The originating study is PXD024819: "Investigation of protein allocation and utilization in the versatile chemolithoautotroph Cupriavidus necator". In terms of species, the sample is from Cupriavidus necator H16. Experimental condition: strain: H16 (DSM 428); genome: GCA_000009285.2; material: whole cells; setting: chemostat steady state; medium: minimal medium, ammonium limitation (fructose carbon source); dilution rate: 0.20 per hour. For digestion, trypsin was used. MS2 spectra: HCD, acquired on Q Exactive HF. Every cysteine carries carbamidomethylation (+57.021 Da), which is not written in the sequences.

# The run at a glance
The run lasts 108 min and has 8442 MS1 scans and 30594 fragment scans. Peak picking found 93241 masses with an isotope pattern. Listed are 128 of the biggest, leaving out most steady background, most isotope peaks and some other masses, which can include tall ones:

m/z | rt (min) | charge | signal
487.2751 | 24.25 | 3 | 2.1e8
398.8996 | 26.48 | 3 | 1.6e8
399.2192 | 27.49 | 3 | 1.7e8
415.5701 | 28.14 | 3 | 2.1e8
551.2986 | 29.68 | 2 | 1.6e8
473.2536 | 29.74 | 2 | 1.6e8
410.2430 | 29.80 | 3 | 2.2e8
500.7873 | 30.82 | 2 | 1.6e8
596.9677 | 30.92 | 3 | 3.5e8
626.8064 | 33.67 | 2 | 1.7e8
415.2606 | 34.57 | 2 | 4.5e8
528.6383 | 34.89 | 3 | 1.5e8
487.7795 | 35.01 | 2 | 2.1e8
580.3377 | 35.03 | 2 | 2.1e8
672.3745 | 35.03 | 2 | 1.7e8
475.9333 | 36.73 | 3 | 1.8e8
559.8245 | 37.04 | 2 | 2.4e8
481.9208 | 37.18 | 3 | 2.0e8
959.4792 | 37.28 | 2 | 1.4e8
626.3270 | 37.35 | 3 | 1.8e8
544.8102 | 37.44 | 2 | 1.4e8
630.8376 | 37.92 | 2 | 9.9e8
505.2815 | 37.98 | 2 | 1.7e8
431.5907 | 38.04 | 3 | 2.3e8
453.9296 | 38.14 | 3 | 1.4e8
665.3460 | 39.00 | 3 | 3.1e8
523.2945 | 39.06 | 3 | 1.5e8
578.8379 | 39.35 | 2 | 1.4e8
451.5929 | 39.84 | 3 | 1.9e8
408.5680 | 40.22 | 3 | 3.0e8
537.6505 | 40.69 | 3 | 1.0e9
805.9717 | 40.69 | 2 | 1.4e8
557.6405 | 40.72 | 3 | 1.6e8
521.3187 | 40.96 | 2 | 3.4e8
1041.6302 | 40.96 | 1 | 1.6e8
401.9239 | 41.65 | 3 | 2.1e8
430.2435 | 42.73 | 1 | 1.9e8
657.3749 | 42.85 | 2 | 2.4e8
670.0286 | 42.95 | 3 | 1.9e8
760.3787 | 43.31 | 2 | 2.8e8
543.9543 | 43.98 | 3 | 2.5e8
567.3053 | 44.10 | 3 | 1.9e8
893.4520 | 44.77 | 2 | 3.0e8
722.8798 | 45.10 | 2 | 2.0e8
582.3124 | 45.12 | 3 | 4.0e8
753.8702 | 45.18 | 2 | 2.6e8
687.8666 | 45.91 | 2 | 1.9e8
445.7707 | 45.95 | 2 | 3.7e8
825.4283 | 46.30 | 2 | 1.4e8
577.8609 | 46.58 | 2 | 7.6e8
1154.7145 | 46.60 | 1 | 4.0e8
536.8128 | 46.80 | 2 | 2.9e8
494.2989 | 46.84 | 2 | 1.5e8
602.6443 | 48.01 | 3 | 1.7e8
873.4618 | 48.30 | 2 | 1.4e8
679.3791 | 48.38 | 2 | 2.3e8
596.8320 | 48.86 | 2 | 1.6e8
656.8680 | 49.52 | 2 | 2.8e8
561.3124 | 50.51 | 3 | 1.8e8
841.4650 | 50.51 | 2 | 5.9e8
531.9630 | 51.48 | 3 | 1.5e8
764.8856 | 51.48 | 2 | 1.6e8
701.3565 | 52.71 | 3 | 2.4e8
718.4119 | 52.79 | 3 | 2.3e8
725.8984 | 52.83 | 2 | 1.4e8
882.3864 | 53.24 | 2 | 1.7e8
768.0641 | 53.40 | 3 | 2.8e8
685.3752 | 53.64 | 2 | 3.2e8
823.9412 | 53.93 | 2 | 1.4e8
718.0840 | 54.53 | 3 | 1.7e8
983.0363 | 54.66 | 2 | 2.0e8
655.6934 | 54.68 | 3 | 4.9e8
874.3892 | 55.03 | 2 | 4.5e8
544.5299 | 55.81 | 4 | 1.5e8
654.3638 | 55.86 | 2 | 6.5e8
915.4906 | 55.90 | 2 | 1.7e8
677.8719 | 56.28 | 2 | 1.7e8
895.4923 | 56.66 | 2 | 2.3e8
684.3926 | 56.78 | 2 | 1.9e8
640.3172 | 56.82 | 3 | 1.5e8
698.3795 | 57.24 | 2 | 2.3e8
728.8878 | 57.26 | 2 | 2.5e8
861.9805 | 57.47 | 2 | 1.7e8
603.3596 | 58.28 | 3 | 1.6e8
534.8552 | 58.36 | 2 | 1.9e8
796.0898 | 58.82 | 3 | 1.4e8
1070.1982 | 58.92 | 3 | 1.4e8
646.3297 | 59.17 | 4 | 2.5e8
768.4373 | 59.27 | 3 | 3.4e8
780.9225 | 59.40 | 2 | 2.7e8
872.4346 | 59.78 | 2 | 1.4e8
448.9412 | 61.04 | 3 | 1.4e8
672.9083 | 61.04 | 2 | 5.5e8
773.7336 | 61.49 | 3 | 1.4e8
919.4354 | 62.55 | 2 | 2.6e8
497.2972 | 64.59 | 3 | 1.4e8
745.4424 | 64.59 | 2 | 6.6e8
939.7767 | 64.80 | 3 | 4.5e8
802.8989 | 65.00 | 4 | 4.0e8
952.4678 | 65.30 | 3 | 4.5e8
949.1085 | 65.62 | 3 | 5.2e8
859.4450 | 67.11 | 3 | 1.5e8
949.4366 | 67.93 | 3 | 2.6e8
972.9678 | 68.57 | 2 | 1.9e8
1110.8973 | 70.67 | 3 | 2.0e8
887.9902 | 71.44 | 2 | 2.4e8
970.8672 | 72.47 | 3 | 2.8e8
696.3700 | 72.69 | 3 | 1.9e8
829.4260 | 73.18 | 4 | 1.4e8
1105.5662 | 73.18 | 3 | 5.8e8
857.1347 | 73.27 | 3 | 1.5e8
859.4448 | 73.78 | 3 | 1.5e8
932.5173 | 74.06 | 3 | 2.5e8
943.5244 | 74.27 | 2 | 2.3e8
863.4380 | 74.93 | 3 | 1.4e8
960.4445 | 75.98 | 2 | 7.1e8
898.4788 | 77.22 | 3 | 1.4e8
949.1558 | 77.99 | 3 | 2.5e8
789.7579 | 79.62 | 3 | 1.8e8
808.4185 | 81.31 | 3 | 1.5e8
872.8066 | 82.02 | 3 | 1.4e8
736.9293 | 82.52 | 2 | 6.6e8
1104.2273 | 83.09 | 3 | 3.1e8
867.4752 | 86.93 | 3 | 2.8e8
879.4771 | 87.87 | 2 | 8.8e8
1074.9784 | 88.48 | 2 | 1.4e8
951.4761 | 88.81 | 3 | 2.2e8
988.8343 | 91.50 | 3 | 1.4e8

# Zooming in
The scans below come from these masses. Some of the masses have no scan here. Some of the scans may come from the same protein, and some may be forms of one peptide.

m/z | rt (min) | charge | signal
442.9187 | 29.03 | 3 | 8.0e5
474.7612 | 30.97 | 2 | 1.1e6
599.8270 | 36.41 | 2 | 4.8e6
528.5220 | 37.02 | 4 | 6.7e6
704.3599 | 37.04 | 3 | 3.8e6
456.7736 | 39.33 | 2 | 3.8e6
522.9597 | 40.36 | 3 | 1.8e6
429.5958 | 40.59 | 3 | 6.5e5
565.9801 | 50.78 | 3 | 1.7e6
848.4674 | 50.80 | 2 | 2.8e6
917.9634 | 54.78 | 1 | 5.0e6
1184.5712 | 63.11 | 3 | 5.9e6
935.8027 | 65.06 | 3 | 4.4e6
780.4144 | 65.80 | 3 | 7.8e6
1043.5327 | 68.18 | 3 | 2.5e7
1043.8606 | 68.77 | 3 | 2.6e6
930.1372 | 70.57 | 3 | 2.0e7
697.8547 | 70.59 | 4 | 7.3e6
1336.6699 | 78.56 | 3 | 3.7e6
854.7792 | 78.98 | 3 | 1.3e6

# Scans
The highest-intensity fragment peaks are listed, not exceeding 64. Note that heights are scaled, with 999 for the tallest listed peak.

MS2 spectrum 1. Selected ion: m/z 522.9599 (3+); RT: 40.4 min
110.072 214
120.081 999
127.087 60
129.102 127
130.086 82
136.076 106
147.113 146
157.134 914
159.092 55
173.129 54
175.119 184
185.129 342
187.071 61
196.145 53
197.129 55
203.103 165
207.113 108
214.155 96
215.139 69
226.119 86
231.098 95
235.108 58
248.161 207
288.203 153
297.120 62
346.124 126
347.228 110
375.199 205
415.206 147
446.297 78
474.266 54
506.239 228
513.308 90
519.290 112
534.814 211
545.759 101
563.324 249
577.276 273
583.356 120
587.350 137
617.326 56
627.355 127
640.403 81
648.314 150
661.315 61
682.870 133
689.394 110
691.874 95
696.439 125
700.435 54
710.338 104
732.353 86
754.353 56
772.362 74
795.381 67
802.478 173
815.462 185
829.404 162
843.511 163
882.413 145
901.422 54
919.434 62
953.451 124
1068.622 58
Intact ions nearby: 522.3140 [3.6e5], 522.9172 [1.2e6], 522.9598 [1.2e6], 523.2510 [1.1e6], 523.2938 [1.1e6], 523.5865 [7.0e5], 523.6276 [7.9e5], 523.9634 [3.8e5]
Identified fragments: 110.072 [H immonium], 120.081 [F immonium], 129.102 [y1-H2O], 130.086 [y1-NH3], 147.113 [y1], 157.134 [a2], 185.129 [b2], 187.071 [internal EG], 215.139 [y4-NH3^2], 226.119 [internal PQ], 248.161 [y2], 347.228 [y3], 446.297 [y4], 534.814 [y9^2], 563.324 [y10^2], 583.356 [y5], 627.355 [y12^2], 682.870 [y13-H2O^2], 691.874 [y13^2], 696.439 [y6], 843.511 [y7], 1068.622 [y9]
Potential peptides: {"ALEGAGPQFLHVVTK": "secure"}
Another precursor seems to contribute: FSIEHASFAAMAER, 3+, precursor 522.92. Ions: 175.119 [y1], 235.108 [b2], 375.199 [y3], 506.239 [y4], 577.276 [y5], 648.314 [y6], 772.362 [b7], 795.381 [y7], 882.413 [y8], 919.434 [b8], 953.451 [y9]

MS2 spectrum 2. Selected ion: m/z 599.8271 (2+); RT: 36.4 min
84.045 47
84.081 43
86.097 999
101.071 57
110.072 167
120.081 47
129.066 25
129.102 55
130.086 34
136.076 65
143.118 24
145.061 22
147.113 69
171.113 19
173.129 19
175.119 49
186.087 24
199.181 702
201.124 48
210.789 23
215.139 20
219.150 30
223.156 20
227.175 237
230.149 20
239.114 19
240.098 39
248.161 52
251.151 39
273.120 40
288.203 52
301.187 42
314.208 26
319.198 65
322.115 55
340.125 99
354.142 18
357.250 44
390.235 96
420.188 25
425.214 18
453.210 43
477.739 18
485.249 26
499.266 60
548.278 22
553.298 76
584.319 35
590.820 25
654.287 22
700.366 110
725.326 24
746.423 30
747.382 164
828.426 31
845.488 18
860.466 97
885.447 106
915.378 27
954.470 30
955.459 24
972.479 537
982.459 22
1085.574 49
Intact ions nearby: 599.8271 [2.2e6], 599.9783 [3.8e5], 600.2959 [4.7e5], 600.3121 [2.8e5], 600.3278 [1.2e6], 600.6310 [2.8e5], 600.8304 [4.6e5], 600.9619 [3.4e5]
Identified fragments: 84.045 [Q-NH3 immonium], 84.081 [K-NH3 immonium], 86.097 [L/I immonium], 101.071 [Q immonium], 120.081 [F immonium], 129.102 [y1-H2O], 130.086 [y1-NH3], 136.076 [Y immonium], 145.061 [internal SG], 147.113 [y1], 173.129 [internal LS-CO], 186.087 [internal GQ], 199.181 [a2], 201.124 [internal LS], 227.175 [b2], 230.149 [y2-H2O], 248.161 [y2], 273.120 [internal SGQ], 301.187 [y3-H2O], 314.208 [b3], 319.198 [y3], 390.235 [y4], 420.188 [internal SGQF], 453.210 [internal FYAA], 477.739 [y9-H2O^2], 553.298 [y5], 590.820 [precursor-H2O^2], 700.366 [y6], 828.426 [y7], 885.447 [y8], 954.470 [y9-H2O], 955.459 [y9-NH3], 972.479 [y9]
Potential peptides: {"LLSGQFYAATK": "secure"}

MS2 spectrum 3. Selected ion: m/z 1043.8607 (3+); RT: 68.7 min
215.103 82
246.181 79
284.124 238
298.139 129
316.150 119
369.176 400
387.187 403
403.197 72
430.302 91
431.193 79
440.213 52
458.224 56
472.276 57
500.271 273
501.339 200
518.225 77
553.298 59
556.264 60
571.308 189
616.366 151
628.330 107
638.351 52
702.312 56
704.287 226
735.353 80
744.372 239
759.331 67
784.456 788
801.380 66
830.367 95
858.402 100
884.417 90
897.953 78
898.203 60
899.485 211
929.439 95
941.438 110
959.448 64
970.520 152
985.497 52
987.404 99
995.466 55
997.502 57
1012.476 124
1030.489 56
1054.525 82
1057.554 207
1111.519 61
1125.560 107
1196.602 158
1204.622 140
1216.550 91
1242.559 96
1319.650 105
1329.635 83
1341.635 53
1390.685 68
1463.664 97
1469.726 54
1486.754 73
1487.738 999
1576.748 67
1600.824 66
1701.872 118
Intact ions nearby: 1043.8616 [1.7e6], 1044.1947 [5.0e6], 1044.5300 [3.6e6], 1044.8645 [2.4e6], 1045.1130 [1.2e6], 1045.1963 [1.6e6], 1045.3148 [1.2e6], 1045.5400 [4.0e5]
Identified fragments: 215.103 [b2], 246.181 [y2], 284.124 [internal PAD], 298.139 [b3-H2O], 316.150 [b3], 369.176 [b4-H2O], 387.187 [b4], 430.302 [y4], 431.193 [internal EGML], 472.276 [a5], 500.271 [b5], 501.339 [y5], 518.225 [internal PADFS], 553.298 [b6-H2O], 571.308 [b6], 616.366 [y6], 628.330 [b7], 744.372 [y15^2], 784.456 [y8], 899.485 [y9], 970.520 [y10], 1057.554 [y11], 1204.622 [y12], 1216.550 [b13], 1319.650 [y13], 1329.635 [b14], 1390.685 [y14], 1469.726 [y15-H2O], 1487.738 [y15], 1600.824 [y16], 1701.872 [y17]
Potential peptides: {"DVTAIAGPSSEGMLVTLPADFSADPAN[+0.9840]AALVK": "secure"}

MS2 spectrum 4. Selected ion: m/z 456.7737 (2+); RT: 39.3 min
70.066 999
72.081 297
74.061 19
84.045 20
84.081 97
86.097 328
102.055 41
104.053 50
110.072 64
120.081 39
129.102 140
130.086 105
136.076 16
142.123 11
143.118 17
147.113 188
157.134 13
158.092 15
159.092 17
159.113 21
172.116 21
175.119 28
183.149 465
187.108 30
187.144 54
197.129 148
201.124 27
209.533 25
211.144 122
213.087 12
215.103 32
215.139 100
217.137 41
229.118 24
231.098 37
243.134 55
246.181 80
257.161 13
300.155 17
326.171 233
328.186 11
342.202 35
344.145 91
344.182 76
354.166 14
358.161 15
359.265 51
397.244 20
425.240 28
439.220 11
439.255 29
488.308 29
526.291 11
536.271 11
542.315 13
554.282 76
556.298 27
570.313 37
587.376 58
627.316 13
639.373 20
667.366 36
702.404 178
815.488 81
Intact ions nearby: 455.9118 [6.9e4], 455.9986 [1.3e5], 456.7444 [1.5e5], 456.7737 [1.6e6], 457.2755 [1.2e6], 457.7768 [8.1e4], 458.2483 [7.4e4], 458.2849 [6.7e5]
Identified fragments: 70.066 [P immonium], 72.081 [V immonium], 84.045 [E-H2O immonium], 84.081 [K-NH3 immonium], 86.097 [L/I immonium], 102.055 [E immonium], 129.102 [y1-H2O], 130.086 [y1-NH3], 147.113 [y1], 183.149 [a2], 187.108 [internal DV-CO], 201.124 [internal LD-CO], 211.144 [b2], 215.103 [internal DV], 215.139 [internal EL-CO], 229.118 [internal LD], 243.134 [internal EL], 246.181 [y2], 326.171 [b3], 328.186 [internal LDV], 342.202 [internal VEL], 344.145 [internal DVE], 359.265 [y3], 397.244 [a4], 425.240 [b4], 488.308 [y4], 526.291 [a5], 536.271 [b5-H2O], 554.282 [b5], 587.376 [y5], 639.373 [a6], 667.366 [b6], 702.404 [y6], 815.488 [y7]
Potential peptides: {"PLDVELVK": "secure"}

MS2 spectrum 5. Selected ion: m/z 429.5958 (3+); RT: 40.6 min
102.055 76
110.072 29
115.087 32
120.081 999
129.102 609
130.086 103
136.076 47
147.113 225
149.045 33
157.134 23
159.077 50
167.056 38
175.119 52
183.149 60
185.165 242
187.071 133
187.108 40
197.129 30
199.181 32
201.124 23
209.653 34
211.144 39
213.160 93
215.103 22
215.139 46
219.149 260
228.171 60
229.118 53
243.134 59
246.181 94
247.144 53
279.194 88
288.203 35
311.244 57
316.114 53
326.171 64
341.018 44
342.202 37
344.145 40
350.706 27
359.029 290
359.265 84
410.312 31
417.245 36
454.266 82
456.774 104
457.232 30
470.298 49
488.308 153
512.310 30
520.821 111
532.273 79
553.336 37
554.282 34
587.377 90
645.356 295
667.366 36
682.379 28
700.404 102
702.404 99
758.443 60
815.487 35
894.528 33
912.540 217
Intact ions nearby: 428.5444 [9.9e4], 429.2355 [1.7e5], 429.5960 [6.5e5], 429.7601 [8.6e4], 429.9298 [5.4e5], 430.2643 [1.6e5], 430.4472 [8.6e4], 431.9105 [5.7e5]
Relative to scan 4, the neutral mass is about 374.23 Da heavier. Shared peaks include scan 4's y1, y2, y3, y4, y5, y6 and y7. Shifted by that mass: that scan's b3 to 700.404 (b6 here).
Identified fragments: 102.055 [E immonium], 120.081 [F immonium], 129.102 [y1-H2O], 130.086 [y1-NH3], 147.113 [y1], 183.149 [internal PL-CO], 185.165 [internal LV-CO], 187.108 [internal DV-CO], 201.124 [internal LD-CO], 211.144 [internal PL], 213.160 [internal LV], 215.103 [internal DV], 215.139 [internal EL-CO], 219.149 [a2], 228.171 [y2-H2O], 229.118 [internal LD], 243.134 [internal EL], 246.181 [y2], 247.144 [b2], 326.171 [internal PLD], 342.202 [internal VEL], 344.145 [internal DVE], 350.706 [b6^2], 359.265 [y3], 454.266 [internal KPLD], 456.774 [y8^2], 457.232 [internal LDVE], 470.298 [y4-H2O], 488.308 [y4], 512.310 [y9-NH3^2], 520.821 [y9^2], 554.282 [internal PLDVE], 587.377 [y5], 667.366 [internal PLDVEL], 700.404 [b6], 702.404 [y6], 815.487 [y7], 894.528 [y8-H2O], 912.540 [y8]
Potential peptides: {"FVKPLDVELVK": "secure"}

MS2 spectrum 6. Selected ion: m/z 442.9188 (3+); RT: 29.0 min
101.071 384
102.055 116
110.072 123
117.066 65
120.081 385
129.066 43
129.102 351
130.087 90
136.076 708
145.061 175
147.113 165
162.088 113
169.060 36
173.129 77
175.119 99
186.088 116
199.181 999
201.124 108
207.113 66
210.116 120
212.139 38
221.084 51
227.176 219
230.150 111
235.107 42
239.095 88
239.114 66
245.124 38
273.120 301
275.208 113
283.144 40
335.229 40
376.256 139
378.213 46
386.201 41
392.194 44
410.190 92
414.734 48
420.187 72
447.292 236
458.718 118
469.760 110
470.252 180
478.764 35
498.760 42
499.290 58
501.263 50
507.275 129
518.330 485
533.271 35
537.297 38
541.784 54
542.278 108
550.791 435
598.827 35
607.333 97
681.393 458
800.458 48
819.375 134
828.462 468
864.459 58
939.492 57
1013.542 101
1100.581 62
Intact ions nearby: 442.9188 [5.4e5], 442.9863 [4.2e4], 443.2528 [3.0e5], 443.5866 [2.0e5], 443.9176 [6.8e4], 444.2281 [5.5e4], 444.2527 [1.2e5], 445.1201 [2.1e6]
Relative to scan 2, this peptide measures about 128.09 Da heavier. Shared peaks include scan 2's b2 and y1. Moved by the same mass: scan 2's y2 to 376.256 (y3 here), y3 to 447.292 (y4 here), y4 to 518.330 (y5 here), y5 to 681.393 (y6 here), y6 to 828.462 (y7 here).
Identified fragments: 101.071 [Q immonium], 117.066 [internal SG-CO], 120.081 [F immonium], 129.102 [y1-H2O], 130.087 [y1-NH3], 136.076 [Y immonium], 145.061 [internal SG], 147.113 [y1], 173.129 [internal LS-CO], 186.088 [internal GQ], 199.181 [a2], 201.124 [internal LS], 207.113 [internal YA-CO], 212.139 [internal TK-H2O], 227.176 [b2], 230.150 [internal TK], 235.107 [internal YA], 273.120 [internal SGQ], 275.208 [y2], 376.256 [y3], 386.201 [internal LSGQ], 414.734 [y7^2], 420.187 [internal SGQF], 447.292 [y4], 469.760 [y8-H2O^2], 470.252 [y8-NH3^2], 478.764 [y8^2], 498.760 [y9-NH3^2], 499.290 [b5], 507.275 [y9^2], 518.330 [y5], 541.784 [y10-H2O^2], 542.278 [y10-NH3^2], 550.791 [y10^2], 607.333 [y11^2], 681.393 [y6], 828.462 [y7], 939.492 [y8-NH3], 1013.542 [y9], 1100.581 [y10]
Potential peptides: {"LLSGQFYAATKK": "secure"}

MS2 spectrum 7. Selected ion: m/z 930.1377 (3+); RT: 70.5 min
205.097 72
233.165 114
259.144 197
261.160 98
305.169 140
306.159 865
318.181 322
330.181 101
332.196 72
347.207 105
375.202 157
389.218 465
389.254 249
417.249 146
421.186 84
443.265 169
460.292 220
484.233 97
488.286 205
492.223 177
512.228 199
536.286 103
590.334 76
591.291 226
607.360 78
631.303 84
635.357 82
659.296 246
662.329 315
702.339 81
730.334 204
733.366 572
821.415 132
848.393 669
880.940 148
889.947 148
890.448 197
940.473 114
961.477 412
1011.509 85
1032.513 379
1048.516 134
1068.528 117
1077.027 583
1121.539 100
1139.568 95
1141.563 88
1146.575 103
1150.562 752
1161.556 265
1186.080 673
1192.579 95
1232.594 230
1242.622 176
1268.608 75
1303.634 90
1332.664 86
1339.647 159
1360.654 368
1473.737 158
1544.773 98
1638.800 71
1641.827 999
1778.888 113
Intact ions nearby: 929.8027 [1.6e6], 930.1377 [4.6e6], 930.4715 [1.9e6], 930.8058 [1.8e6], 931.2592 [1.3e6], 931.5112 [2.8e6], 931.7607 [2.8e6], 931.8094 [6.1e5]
Identified fragments: 205.097 [internal GF], 233.165 [internal FL-CO], 261.160 [internal FL], 306.159 [y2], 318.181 [internal GFL], 332.196 [internal FLA], 389.218 [internal GFLA], 389.254 [a4], 417.249 [b4], 421.186 [y3], 460.292 [a5], 488.286 [b5], 492.223 [y4], 591.291 [y5], 607.360 [a6], 635.357 [b6], 662.329 [y6], 733.366 [y7], 821.415 [y17^2], 848.393 [y8], 880.940 [y18-H2O^2], 889.947 [y18^2], 890.448 [y18^2+i], 961.477 [y9], 1032.513 [y10], 1048.516 [y21^2], 1077.027 [y22^2], 1141.563 [y23-H2O^2], 1146.575 [b11], 1150.562 [y23^2], 1161.556 [y11], 1186.080 [y24^2], 1232.594 [y12], 1242.622 [y25^2], 1303.634 [y13], 1360.654 [y14], 1473.737 [y15], 1544.773 [y16], 1641.827 [y17], 1778.888 [y18]
Potential peptides: {"VGFLAFGSMVHPALGAAEALDAAVADMR as its M+1 isotope": "secure"}

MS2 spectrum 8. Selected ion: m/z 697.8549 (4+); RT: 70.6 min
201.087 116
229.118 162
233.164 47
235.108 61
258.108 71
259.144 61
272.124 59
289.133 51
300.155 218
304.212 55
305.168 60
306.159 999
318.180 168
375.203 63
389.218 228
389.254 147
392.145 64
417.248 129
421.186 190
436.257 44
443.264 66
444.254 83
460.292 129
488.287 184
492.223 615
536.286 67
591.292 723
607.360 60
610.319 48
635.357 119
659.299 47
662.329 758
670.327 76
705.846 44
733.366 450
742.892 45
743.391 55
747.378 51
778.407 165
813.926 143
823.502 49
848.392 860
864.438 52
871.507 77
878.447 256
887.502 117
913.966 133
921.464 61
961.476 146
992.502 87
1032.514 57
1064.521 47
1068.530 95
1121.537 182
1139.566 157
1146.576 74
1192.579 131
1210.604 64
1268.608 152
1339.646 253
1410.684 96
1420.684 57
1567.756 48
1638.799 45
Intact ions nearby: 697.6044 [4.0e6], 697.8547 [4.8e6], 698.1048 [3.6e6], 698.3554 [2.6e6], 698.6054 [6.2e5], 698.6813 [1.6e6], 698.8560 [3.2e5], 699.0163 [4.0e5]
Identified fragments: 201.087 [internal AE], 229.118 [internal LD], 258.108 [internal DAA], 272.124 [internal AAE], 289.133 [y2-NH3], 300.155 [internal ALD], 306.159 [y2], 318.180 [internal GFL], 389.218 [internal GFLA], 389.254 [a4], 417.248 [b4], 421.186 [y3], 460.292 [a5], 488.287 [b5], 492.223 [y4], 591.292 [y5], 607.360 [a6], 635.357 [b6], 662.329 [y6], 733.366 [y7], 742.892 [b15^2], 743.391 [b15^2+i], 778.407 [b16^2], 813.926 [b17^2], 848.392 [y8], 878.447 [b18^2], 913.966 [b19^2], 961.476 [y9], 1032.514 [y10], 1146.576 [b11]
Potential peptides: {"VGFLAFGSMVHPALGAAEALDAAVADMR as its M+1 isotope": "secure"}

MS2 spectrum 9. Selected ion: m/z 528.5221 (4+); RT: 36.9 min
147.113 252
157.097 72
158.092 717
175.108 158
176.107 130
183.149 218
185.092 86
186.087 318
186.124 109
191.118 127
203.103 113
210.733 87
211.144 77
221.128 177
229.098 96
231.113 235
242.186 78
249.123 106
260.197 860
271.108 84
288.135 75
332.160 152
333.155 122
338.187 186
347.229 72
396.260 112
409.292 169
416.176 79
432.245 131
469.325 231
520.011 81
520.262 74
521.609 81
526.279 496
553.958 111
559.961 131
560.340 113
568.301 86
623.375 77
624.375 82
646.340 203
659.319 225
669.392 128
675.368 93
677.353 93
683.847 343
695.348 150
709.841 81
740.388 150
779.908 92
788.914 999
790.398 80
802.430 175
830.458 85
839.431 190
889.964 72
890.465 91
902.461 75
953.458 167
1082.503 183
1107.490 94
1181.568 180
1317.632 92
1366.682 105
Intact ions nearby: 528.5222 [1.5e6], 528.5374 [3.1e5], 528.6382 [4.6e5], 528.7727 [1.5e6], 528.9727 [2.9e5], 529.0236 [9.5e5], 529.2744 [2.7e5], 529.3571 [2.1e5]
Identified fragments: 147.113 [y1], 158.092 [a2], 175.108 [internal TT-CO], 183.149 [internal PI-CO], 185.092 [internal TT-H2O], 186.087 [b2], 186.124 [internal GK], 203.103 [internal TT], 211.144 [internal PI], 221.128 [internal FT-CO], 231.113 [internal FT-H2O], 242.186 [y2-H2O], 249.123 [internal FT], 260.197 [y2], 333.155 [b3], 338.187 [y6^2], 396.260 [internal PIGK], 416.176 [internal DDKG], 432.245 [y4], 526.279 [y14^3], 559.961 [y15^3], 560.340 [y5], 624.375 [internal PIGKVE], 675.368 [y6], 683.847 [y12^2], 740.388 [y13^2], 779.908 [y14-H2O^2], 788.914 [y14^2], 790.398 [y7], 839.431 [y15^2], 889.964 [y16^2], 890.465 [y16^2+i], 953.458 [y8], 1082.503 [y9], 1181.568 [y10], 1366.682 [y12]
Potential peptides: {"NAFTTPIGKVEYDDKGDLK": "secure"}

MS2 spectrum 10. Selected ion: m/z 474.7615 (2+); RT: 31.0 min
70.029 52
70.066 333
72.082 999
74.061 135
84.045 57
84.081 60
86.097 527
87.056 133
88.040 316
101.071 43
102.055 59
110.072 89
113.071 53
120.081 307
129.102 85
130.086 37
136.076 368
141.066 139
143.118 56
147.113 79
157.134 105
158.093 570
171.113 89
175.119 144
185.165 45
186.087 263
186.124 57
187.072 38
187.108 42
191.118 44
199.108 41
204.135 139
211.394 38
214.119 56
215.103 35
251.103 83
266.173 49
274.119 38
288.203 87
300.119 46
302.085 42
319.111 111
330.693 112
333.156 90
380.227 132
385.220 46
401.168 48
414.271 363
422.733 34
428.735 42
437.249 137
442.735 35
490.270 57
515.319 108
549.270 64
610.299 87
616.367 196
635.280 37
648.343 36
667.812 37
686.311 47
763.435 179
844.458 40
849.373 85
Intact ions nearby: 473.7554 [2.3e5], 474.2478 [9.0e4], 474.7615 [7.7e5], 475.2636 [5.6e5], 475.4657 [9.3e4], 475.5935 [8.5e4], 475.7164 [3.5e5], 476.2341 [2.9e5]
Against scan 9, the neutral mass is about 1162.55 Da lighter. Shared peaks include that scan's b2, b3 and y1. Shifted by that mass: scan 9's y12 to 204.135 (y2 here).
Identified fragments: 70.066 [P immonium], 74.061 [T immonium], 84.081 [K-NH3 immonium], 86.097 [L/I immonium], 87.056 [a1], 120.081 [F immonium], 129.102 [y1-H2O], 130.086 [y1-NH3], 143.118 [internal IG-CO], 147.113 [y1], 158.093 [a2], 171.113 [internal IG], 186.087 [b2], 186.124 [y2-H2O], 187.108 [y2-NH3], 199.108 [internal TP], 204.135 [y2], 333.156 [b3], 414.271 [y4], 515.319 [y5], 616.367 [y6], 763.435 [y7]
Potential peptides: {"NAFTTPIGK": "secure"}

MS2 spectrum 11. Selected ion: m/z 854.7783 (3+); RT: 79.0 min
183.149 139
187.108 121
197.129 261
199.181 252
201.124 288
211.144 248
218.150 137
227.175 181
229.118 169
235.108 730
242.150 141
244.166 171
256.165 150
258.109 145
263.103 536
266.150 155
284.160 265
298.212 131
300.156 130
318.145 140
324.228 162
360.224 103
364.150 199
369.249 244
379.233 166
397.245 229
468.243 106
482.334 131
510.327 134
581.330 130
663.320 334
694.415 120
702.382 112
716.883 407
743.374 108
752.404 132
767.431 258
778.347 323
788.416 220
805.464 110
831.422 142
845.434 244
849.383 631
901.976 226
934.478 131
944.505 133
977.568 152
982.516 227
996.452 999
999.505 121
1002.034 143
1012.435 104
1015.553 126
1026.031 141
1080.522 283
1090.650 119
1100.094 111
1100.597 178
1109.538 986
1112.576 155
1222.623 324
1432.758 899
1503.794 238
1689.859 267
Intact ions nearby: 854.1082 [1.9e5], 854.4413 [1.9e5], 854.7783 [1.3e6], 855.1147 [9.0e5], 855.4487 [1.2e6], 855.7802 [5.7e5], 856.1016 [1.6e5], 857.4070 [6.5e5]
Identified fragments: 183.149 [internal PL-CO], 187.108 [internal VS], 197.129 [internal PV], 199.181 [internal LL-CO], 201.124 [internal SL], 211.144 [internal PL], 227.175 [internal LL], 235.108 [a2], 258.109 [internal GEA], 263.103 [b2], 266.150 [internal PVS-H2O], 284.160 [internal PVS], 300.156 [internal LGE], 324.228 [internal PLI], 364.150 [b3], 397.245 [internal PVSL], 510.327 [internal PVSLL], 663.320 [y5], 716.883 [y12^2], 752.404 [y13^2], 778.347 [y6], 845.434 [y15^2], 849.383 [y7], 901.976 [y16^2], 996.452 [y8], 1002.034 [y18^2], 1100.094 [y20^2], 1100.597 [y20^2+i], 1109.538 [y9], 1222.623 [y10], 1432.758 [y12], 1503.794 [y13], 1689.859 [y15]
Potential peptides: {"DFTPVSLLGEAPLILFADSTHYR": "secure"}

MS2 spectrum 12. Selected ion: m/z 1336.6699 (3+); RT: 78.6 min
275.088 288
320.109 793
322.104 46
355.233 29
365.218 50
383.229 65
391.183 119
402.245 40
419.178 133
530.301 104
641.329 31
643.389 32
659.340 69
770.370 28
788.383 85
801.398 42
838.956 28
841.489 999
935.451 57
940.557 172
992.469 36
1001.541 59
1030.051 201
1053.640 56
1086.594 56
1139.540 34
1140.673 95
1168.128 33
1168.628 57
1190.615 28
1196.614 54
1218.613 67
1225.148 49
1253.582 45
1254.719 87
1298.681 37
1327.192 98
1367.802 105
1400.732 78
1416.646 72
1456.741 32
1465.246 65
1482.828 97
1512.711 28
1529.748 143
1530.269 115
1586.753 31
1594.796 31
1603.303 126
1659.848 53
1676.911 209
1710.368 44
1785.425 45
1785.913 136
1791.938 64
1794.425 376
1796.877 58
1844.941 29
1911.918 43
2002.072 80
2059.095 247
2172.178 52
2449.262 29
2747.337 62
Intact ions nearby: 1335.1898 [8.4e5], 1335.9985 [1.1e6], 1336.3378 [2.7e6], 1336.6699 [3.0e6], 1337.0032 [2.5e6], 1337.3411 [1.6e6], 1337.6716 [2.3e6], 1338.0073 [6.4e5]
Identified fragments: 320.109 [b3], 383.229 [internal PATL], 391.183 [a4], 402.245 [y3], 419.178 [b4], 530.301 [y4], 643.389 [y5], 659.340 [internal PATLFE], 801.398 [b8], 838.956 [y15^2], 841.489 [y7], 940.557 [y8], 1001.541 [y18^2], 1030.051 [y19^2], 1053.640 [y9], 1086.594 [y20^2], 1140.673 [y10], 1168.128 [y21^2], 1168.628 [y21^2+i], 1225.148 [y22^2], 1253.582 [b23-H2O^2], 1254.719 [y11], 1298.681 [y23^2], 1327.192 [y24^2], 1367.802 [y12], 1400.732 [y25^2], 1456.741 [y26-NH3^2], 1465.246 [y26^2], 1482.828 [y13], 1594.796 [y28-NH3^2], 1603.303 [y28^2], 1659.848 [y29^2], 1676.911 [y15], 1710.368 [y30^2], 1785.913 [y32-NH3^2], 1791.938 [y16], 1794.425 [y32^2], 2002.072 [y18], 2059.095 [y19], 2172.178 [y20]
Potential peptides: {"GMMVPATLFEEFGFNYIGPIDGHDLNSLVPTLQNIR as its M+2 isotope": "secure"}

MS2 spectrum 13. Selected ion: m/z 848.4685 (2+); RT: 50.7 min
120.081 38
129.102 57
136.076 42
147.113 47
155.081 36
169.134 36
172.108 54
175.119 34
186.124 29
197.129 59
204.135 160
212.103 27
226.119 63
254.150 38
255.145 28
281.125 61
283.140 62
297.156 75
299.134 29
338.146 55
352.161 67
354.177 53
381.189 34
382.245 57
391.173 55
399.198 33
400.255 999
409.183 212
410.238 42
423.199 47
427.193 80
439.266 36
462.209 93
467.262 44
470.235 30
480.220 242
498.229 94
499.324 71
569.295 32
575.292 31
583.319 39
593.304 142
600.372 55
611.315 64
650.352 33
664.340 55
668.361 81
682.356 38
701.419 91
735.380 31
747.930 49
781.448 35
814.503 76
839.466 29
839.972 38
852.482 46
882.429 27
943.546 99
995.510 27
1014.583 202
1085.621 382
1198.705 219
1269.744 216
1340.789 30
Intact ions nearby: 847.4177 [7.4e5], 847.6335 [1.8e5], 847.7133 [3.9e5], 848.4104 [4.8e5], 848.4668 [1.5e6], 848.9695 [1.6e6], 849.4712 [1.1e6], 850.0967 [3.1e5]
Identified fragments: 129.102 [y1-H2O], 147.113 [y1], 155.081 [internal GP], 169.134 [internal VP-CO], 186.124 [y2-H2O], 197.129 [internal VP], 204.135 [y2], 212.103 [internal GPG], 226.119 [internal PGA], 254.150 [internal PVG], 281.125 [b4-H2O], 283.140 [internal GPGA], 297.156 [internal PGAA], 299.134 [b4], 338.146 [b5-H2O], 382.245 [y4-H2O], 399.198 [a6], 400.255 [y4], 409.183 [b6-H2O], 410.238 [internal PGAAI], 427.193 [b6], 470.235 [a7], 480.220 [b7-H2O], 498.229 [b7], 499.324 [y5], 583.319 [a8], 593.304 [b8-H2O], 600.372 [y6], 611.315 [b8], 664.340 [b9-H2O], 682.356 [b9], 701.419 [y7], 735.380 [b10-H2O], 747.930 [y16^2], 814.503 [y8], 839.466 [precursor-H2O^2], 839.972 [precursor-H2O^2+i], 882.429 [b11], 943.546 [y9], 995.510 [b12], 1014.583 [y10], 1085.621 [y11], 1198.705 [y12], 1269.744 [y13], 1340.789 [y14]
Potential peptides: {"GSGPGAAIAAELTTVPVGK": "secure"}

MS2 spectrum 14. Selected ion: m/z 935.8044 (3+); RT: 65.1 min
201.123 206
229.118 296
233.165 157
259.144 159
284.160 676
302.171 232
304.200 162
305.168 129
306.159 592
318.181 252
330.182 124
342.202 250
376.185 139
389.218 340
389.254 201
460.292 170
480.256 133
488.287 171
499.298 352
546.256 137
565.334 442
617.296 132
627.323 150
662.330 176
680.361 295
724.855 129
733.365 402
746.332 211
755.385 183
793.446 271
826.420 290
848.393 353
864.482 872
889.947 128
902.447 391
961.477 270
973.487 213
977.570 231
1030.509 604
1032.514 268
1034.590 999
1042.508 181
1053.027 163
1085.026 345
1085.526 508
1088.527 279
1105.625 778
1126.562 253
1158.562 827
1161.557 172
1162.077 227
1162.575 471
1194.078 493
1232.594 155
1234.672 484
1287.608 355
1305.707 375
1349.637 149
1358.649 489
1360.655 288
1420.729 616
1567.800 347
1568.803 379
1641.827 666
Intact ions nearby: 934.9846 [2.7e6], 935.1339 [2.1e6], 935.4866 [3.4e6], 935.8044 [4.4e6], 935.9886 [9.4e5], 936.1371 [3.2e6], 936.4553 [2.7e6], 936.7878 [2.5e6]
Identified fragments: 306.159 [y2], 318.181 [internal GFL], 389.218 [internal GFLA], 460.292 [a5], 488.287 [b5], 662.330 [y6], 733.365 [y7], 848.393 [y8], 889.947 [y18^2], 961.477 [y9], 1032.514 [y10], 1053.027 [y22-CH4SO^2], 1085.026 [y22^2], 1085.526 [y22^2+i], 1126.562 [y23-CH4SO^2], 1158.562 [y23^2], 1161.557 [y11], 1162.077 [y24-CH4SO^2], 1162.575 [b11], 1194.078 [y24^2], 1232.594 [y12], 1360.655 [y14], 1641.827 [y17]
Potential peptides: {"VGFLAFGSM[+15.9949]VHPALGAAEALDAAVADMR as its M+2 isotope": "secure"}

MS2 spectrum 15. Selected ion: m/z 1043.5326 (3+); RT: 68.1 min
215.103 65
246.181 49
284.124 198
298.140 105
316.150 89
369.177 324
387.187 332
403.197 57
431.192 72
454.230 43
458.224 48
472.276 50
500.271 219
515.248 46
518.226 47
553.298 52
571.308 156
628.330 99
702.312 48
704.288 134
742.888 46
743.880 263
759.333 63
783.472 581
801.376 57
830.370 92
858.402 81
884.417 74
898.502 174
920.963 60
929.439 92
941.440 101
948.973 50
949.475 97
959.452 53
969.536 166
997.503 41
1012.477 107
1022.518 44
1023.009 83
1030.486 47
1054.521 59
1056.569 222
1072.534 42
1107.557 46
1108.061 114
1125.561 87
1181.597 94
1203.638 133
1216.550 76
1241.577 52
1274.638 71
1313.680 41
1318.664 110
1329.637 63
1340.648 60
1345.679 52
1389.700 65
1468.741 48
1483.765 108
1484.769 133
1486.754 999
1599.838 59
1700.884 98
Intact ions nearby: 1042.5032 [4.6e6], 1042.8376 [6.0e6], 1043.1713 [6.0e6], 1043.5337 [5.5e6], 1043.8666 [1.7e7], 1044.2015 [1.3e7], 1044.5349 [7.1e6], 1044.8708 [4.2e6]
Compared with scan 3, the neutral mass is about 0.98 Da lighter. Shared peaks include scan 3's b3, b4, b5, b6, b7, b13, b14 and y2. Moved by the same mass: that scan's y8 to 783.472, y9 to 898.502, y10 to 969.536, y11 to 1056.569, y12 to 1203.638.
Identified fragments: 215.103 [b2], 246.181 [y2], 284.124 [internal PAD], 298.140 [b3-H2O], 316.150 [b3], 369.177 [b4-H2O], 387.187 [b4], 431.192 [internal PADF], 472.276 [a5], 500.271 [b5], 518.226 [internal PADFS], 553.298 [b6-H2O], 571.308 [b6], 628.330 [b7], 743.880 [y15^2], 783.472 [y8], 898.502 [y9], 969.536 [y10], 1056.569 [y11], 1203.638 [y12], 1216.550 [b13], 1318.664 [y13], 1329.637 [b14], 1389.700 [y14], 1468.741 [y15-H2O], 1486.754 [y15], 1599.838 [y16], 1700.884 [y17]
Potential peptides: {"DVTAIAGPSSEGMLVTLPADFSADPANAALVK": "secure"}

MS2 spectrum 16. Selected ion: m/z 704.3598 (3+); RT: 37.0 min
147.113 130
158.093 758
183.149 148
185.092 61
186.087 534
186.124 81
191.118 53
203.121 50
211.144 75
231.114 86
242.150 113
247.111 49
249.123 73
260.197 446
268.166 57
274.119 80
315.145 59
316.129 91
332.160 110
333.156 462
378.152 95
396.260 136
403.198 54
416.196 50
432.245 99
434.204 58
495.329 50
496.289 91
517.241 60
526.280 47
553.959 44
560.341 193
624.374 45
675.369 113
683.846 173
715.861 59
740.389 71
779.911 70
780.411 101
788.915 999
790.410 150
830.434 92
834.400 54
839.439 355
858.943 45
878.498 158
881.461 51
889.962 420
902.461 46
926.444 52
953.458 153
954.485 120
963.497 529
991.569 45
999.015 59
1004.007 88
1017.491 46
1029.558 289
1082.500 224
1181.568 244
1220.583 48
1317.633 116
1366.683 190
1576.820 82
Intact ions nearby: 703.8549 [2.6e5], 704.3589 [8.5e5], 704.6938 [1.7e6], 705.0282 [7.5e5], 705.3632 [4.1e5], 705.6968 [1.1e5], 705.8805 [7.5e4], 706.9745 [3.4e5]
Same neutral mass as scan 9, at another charge and at about the same time. The peaks in common include scan 9's y9, y10, y12, y12^2, y13^2, y14^2, y15^2 and y16^2.
Identified fragments: 147.113 [y1], 158.093 [a2], 183.149 [internal PI-CO], 186.087 [b2], 186.124 [internal GK], 211.144 [internal PI], 231.114 [internal FT-H2O], 249.123 [internal FT], 260.197 [y2], 268.166 [internal PIG], 315.145 [b3-H2O], 316.129 [b3-NH3], 333.156 [b3], 396.260 [internal PIGK], 416.196 [b4-H2O], 432.245 [y4], 434.204 [b4], 495.329 [internal PIGKV], 517.241 [b5-H2O], 560.341 [y5], 624.374 [internal PIGKVE], 675.369 [y6], 683.846 [y12^2], 740.389 [y13^2], 779.911 [y14-H2O^2], 780.411 [y14-H2O^2+i], 788.915 [y14^2], 830.434 [y15-H2O^2], 839.439 [y15^2], 889.962 [y16^2], 926.444 [b17^2], 953.458 [y8], 954.485 [y17-H2O^2], 963.497 [y17^2], 999.015 [y18^2], 1082.500 [y9], 1181.568 [y10], 1366.683 [y12], 1576.820 [y14]
Potential peptides: {"NAFTTPIGKVEYDDKGDLK": "secure"}

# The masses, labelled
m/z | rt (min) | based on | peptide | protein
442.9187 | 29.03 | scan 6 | LLSGQFYAATKK | dxs
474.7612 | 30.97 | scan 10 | NAFTTPIGK | livK1
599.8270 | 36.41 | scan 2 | LLSGQFYAATK | dxs
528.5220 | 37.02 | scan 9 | NAFTTPIGKVEYDDKGDLK | livK1
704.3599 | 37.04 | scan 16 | NAFTTPIGKVEYDDKGDLK | livK1
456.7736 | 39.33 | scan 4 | PLDVELVK | dxs
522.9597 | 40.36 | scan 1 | ALEGAGPQFLHVVTK | dxs
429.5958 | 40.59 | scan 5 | FVKPLDVELVK | dxs
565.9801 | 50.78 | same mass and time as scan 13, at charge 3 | GSGPGAAIAAELTTVPVGK | dxs
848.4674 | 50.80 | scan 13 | GSGPGAAIAAELTTVPVGK | dxs
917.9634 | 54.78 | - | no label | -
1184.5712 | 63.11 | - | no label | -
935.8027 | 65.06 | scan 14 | VGFLAFGSM[+15.9949]VHPALGAAEALDAAVADMR as its M+2 isotope | dxs
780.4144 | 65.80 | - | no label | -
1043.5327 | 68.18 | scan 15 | DVTAIAGPSSEGMLVTLPADFSADPANAALVK | livK1
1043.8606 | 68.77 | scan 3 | DVTAIAGPSSEGMLVTLPADFSADPAN[+0.9840]AALVK | livK1
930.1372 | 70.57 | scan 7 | VGFLAFGSMVHPALGAAEALDAAVADMR as its M+1 isotope | dxs
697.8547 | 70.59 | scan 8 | VGFLAFGSMVHPALGAAEALDAAVADMR as its M+1 isotope | dxs
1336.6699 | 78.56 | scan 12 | GMMVPATLFEEFGFNYIGPIDGHDLNSLVPTLQNIR as its M+2 isotope | dxs
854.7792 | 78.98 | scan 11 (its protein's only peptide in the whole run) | DFTPVSLLGEAPLILFADSTHYR | Probable extra-cytoplasmic solute receptor (Q0K4H2) (rests on one peptide)

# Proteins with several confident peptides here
- Scans 1, 2, 4, 5, 6, 7, 8, 12, 13 and 14: 8 peptides of 1-deoxy-D-xylulose-5-phosphate synthase (dxs, Q0K860). These scans cover residues 195-206, 231-266, 269-283, 478-496 and 511-549 of its 638 residues.
- Scans 3, 9, 10, 15 and 16: 3 peptides of ABC-type transporter, periplasmic component: HAAT family (livK1, Q0K8G3). These scans cover residues 257-288 and 334-352 of its 371 residues.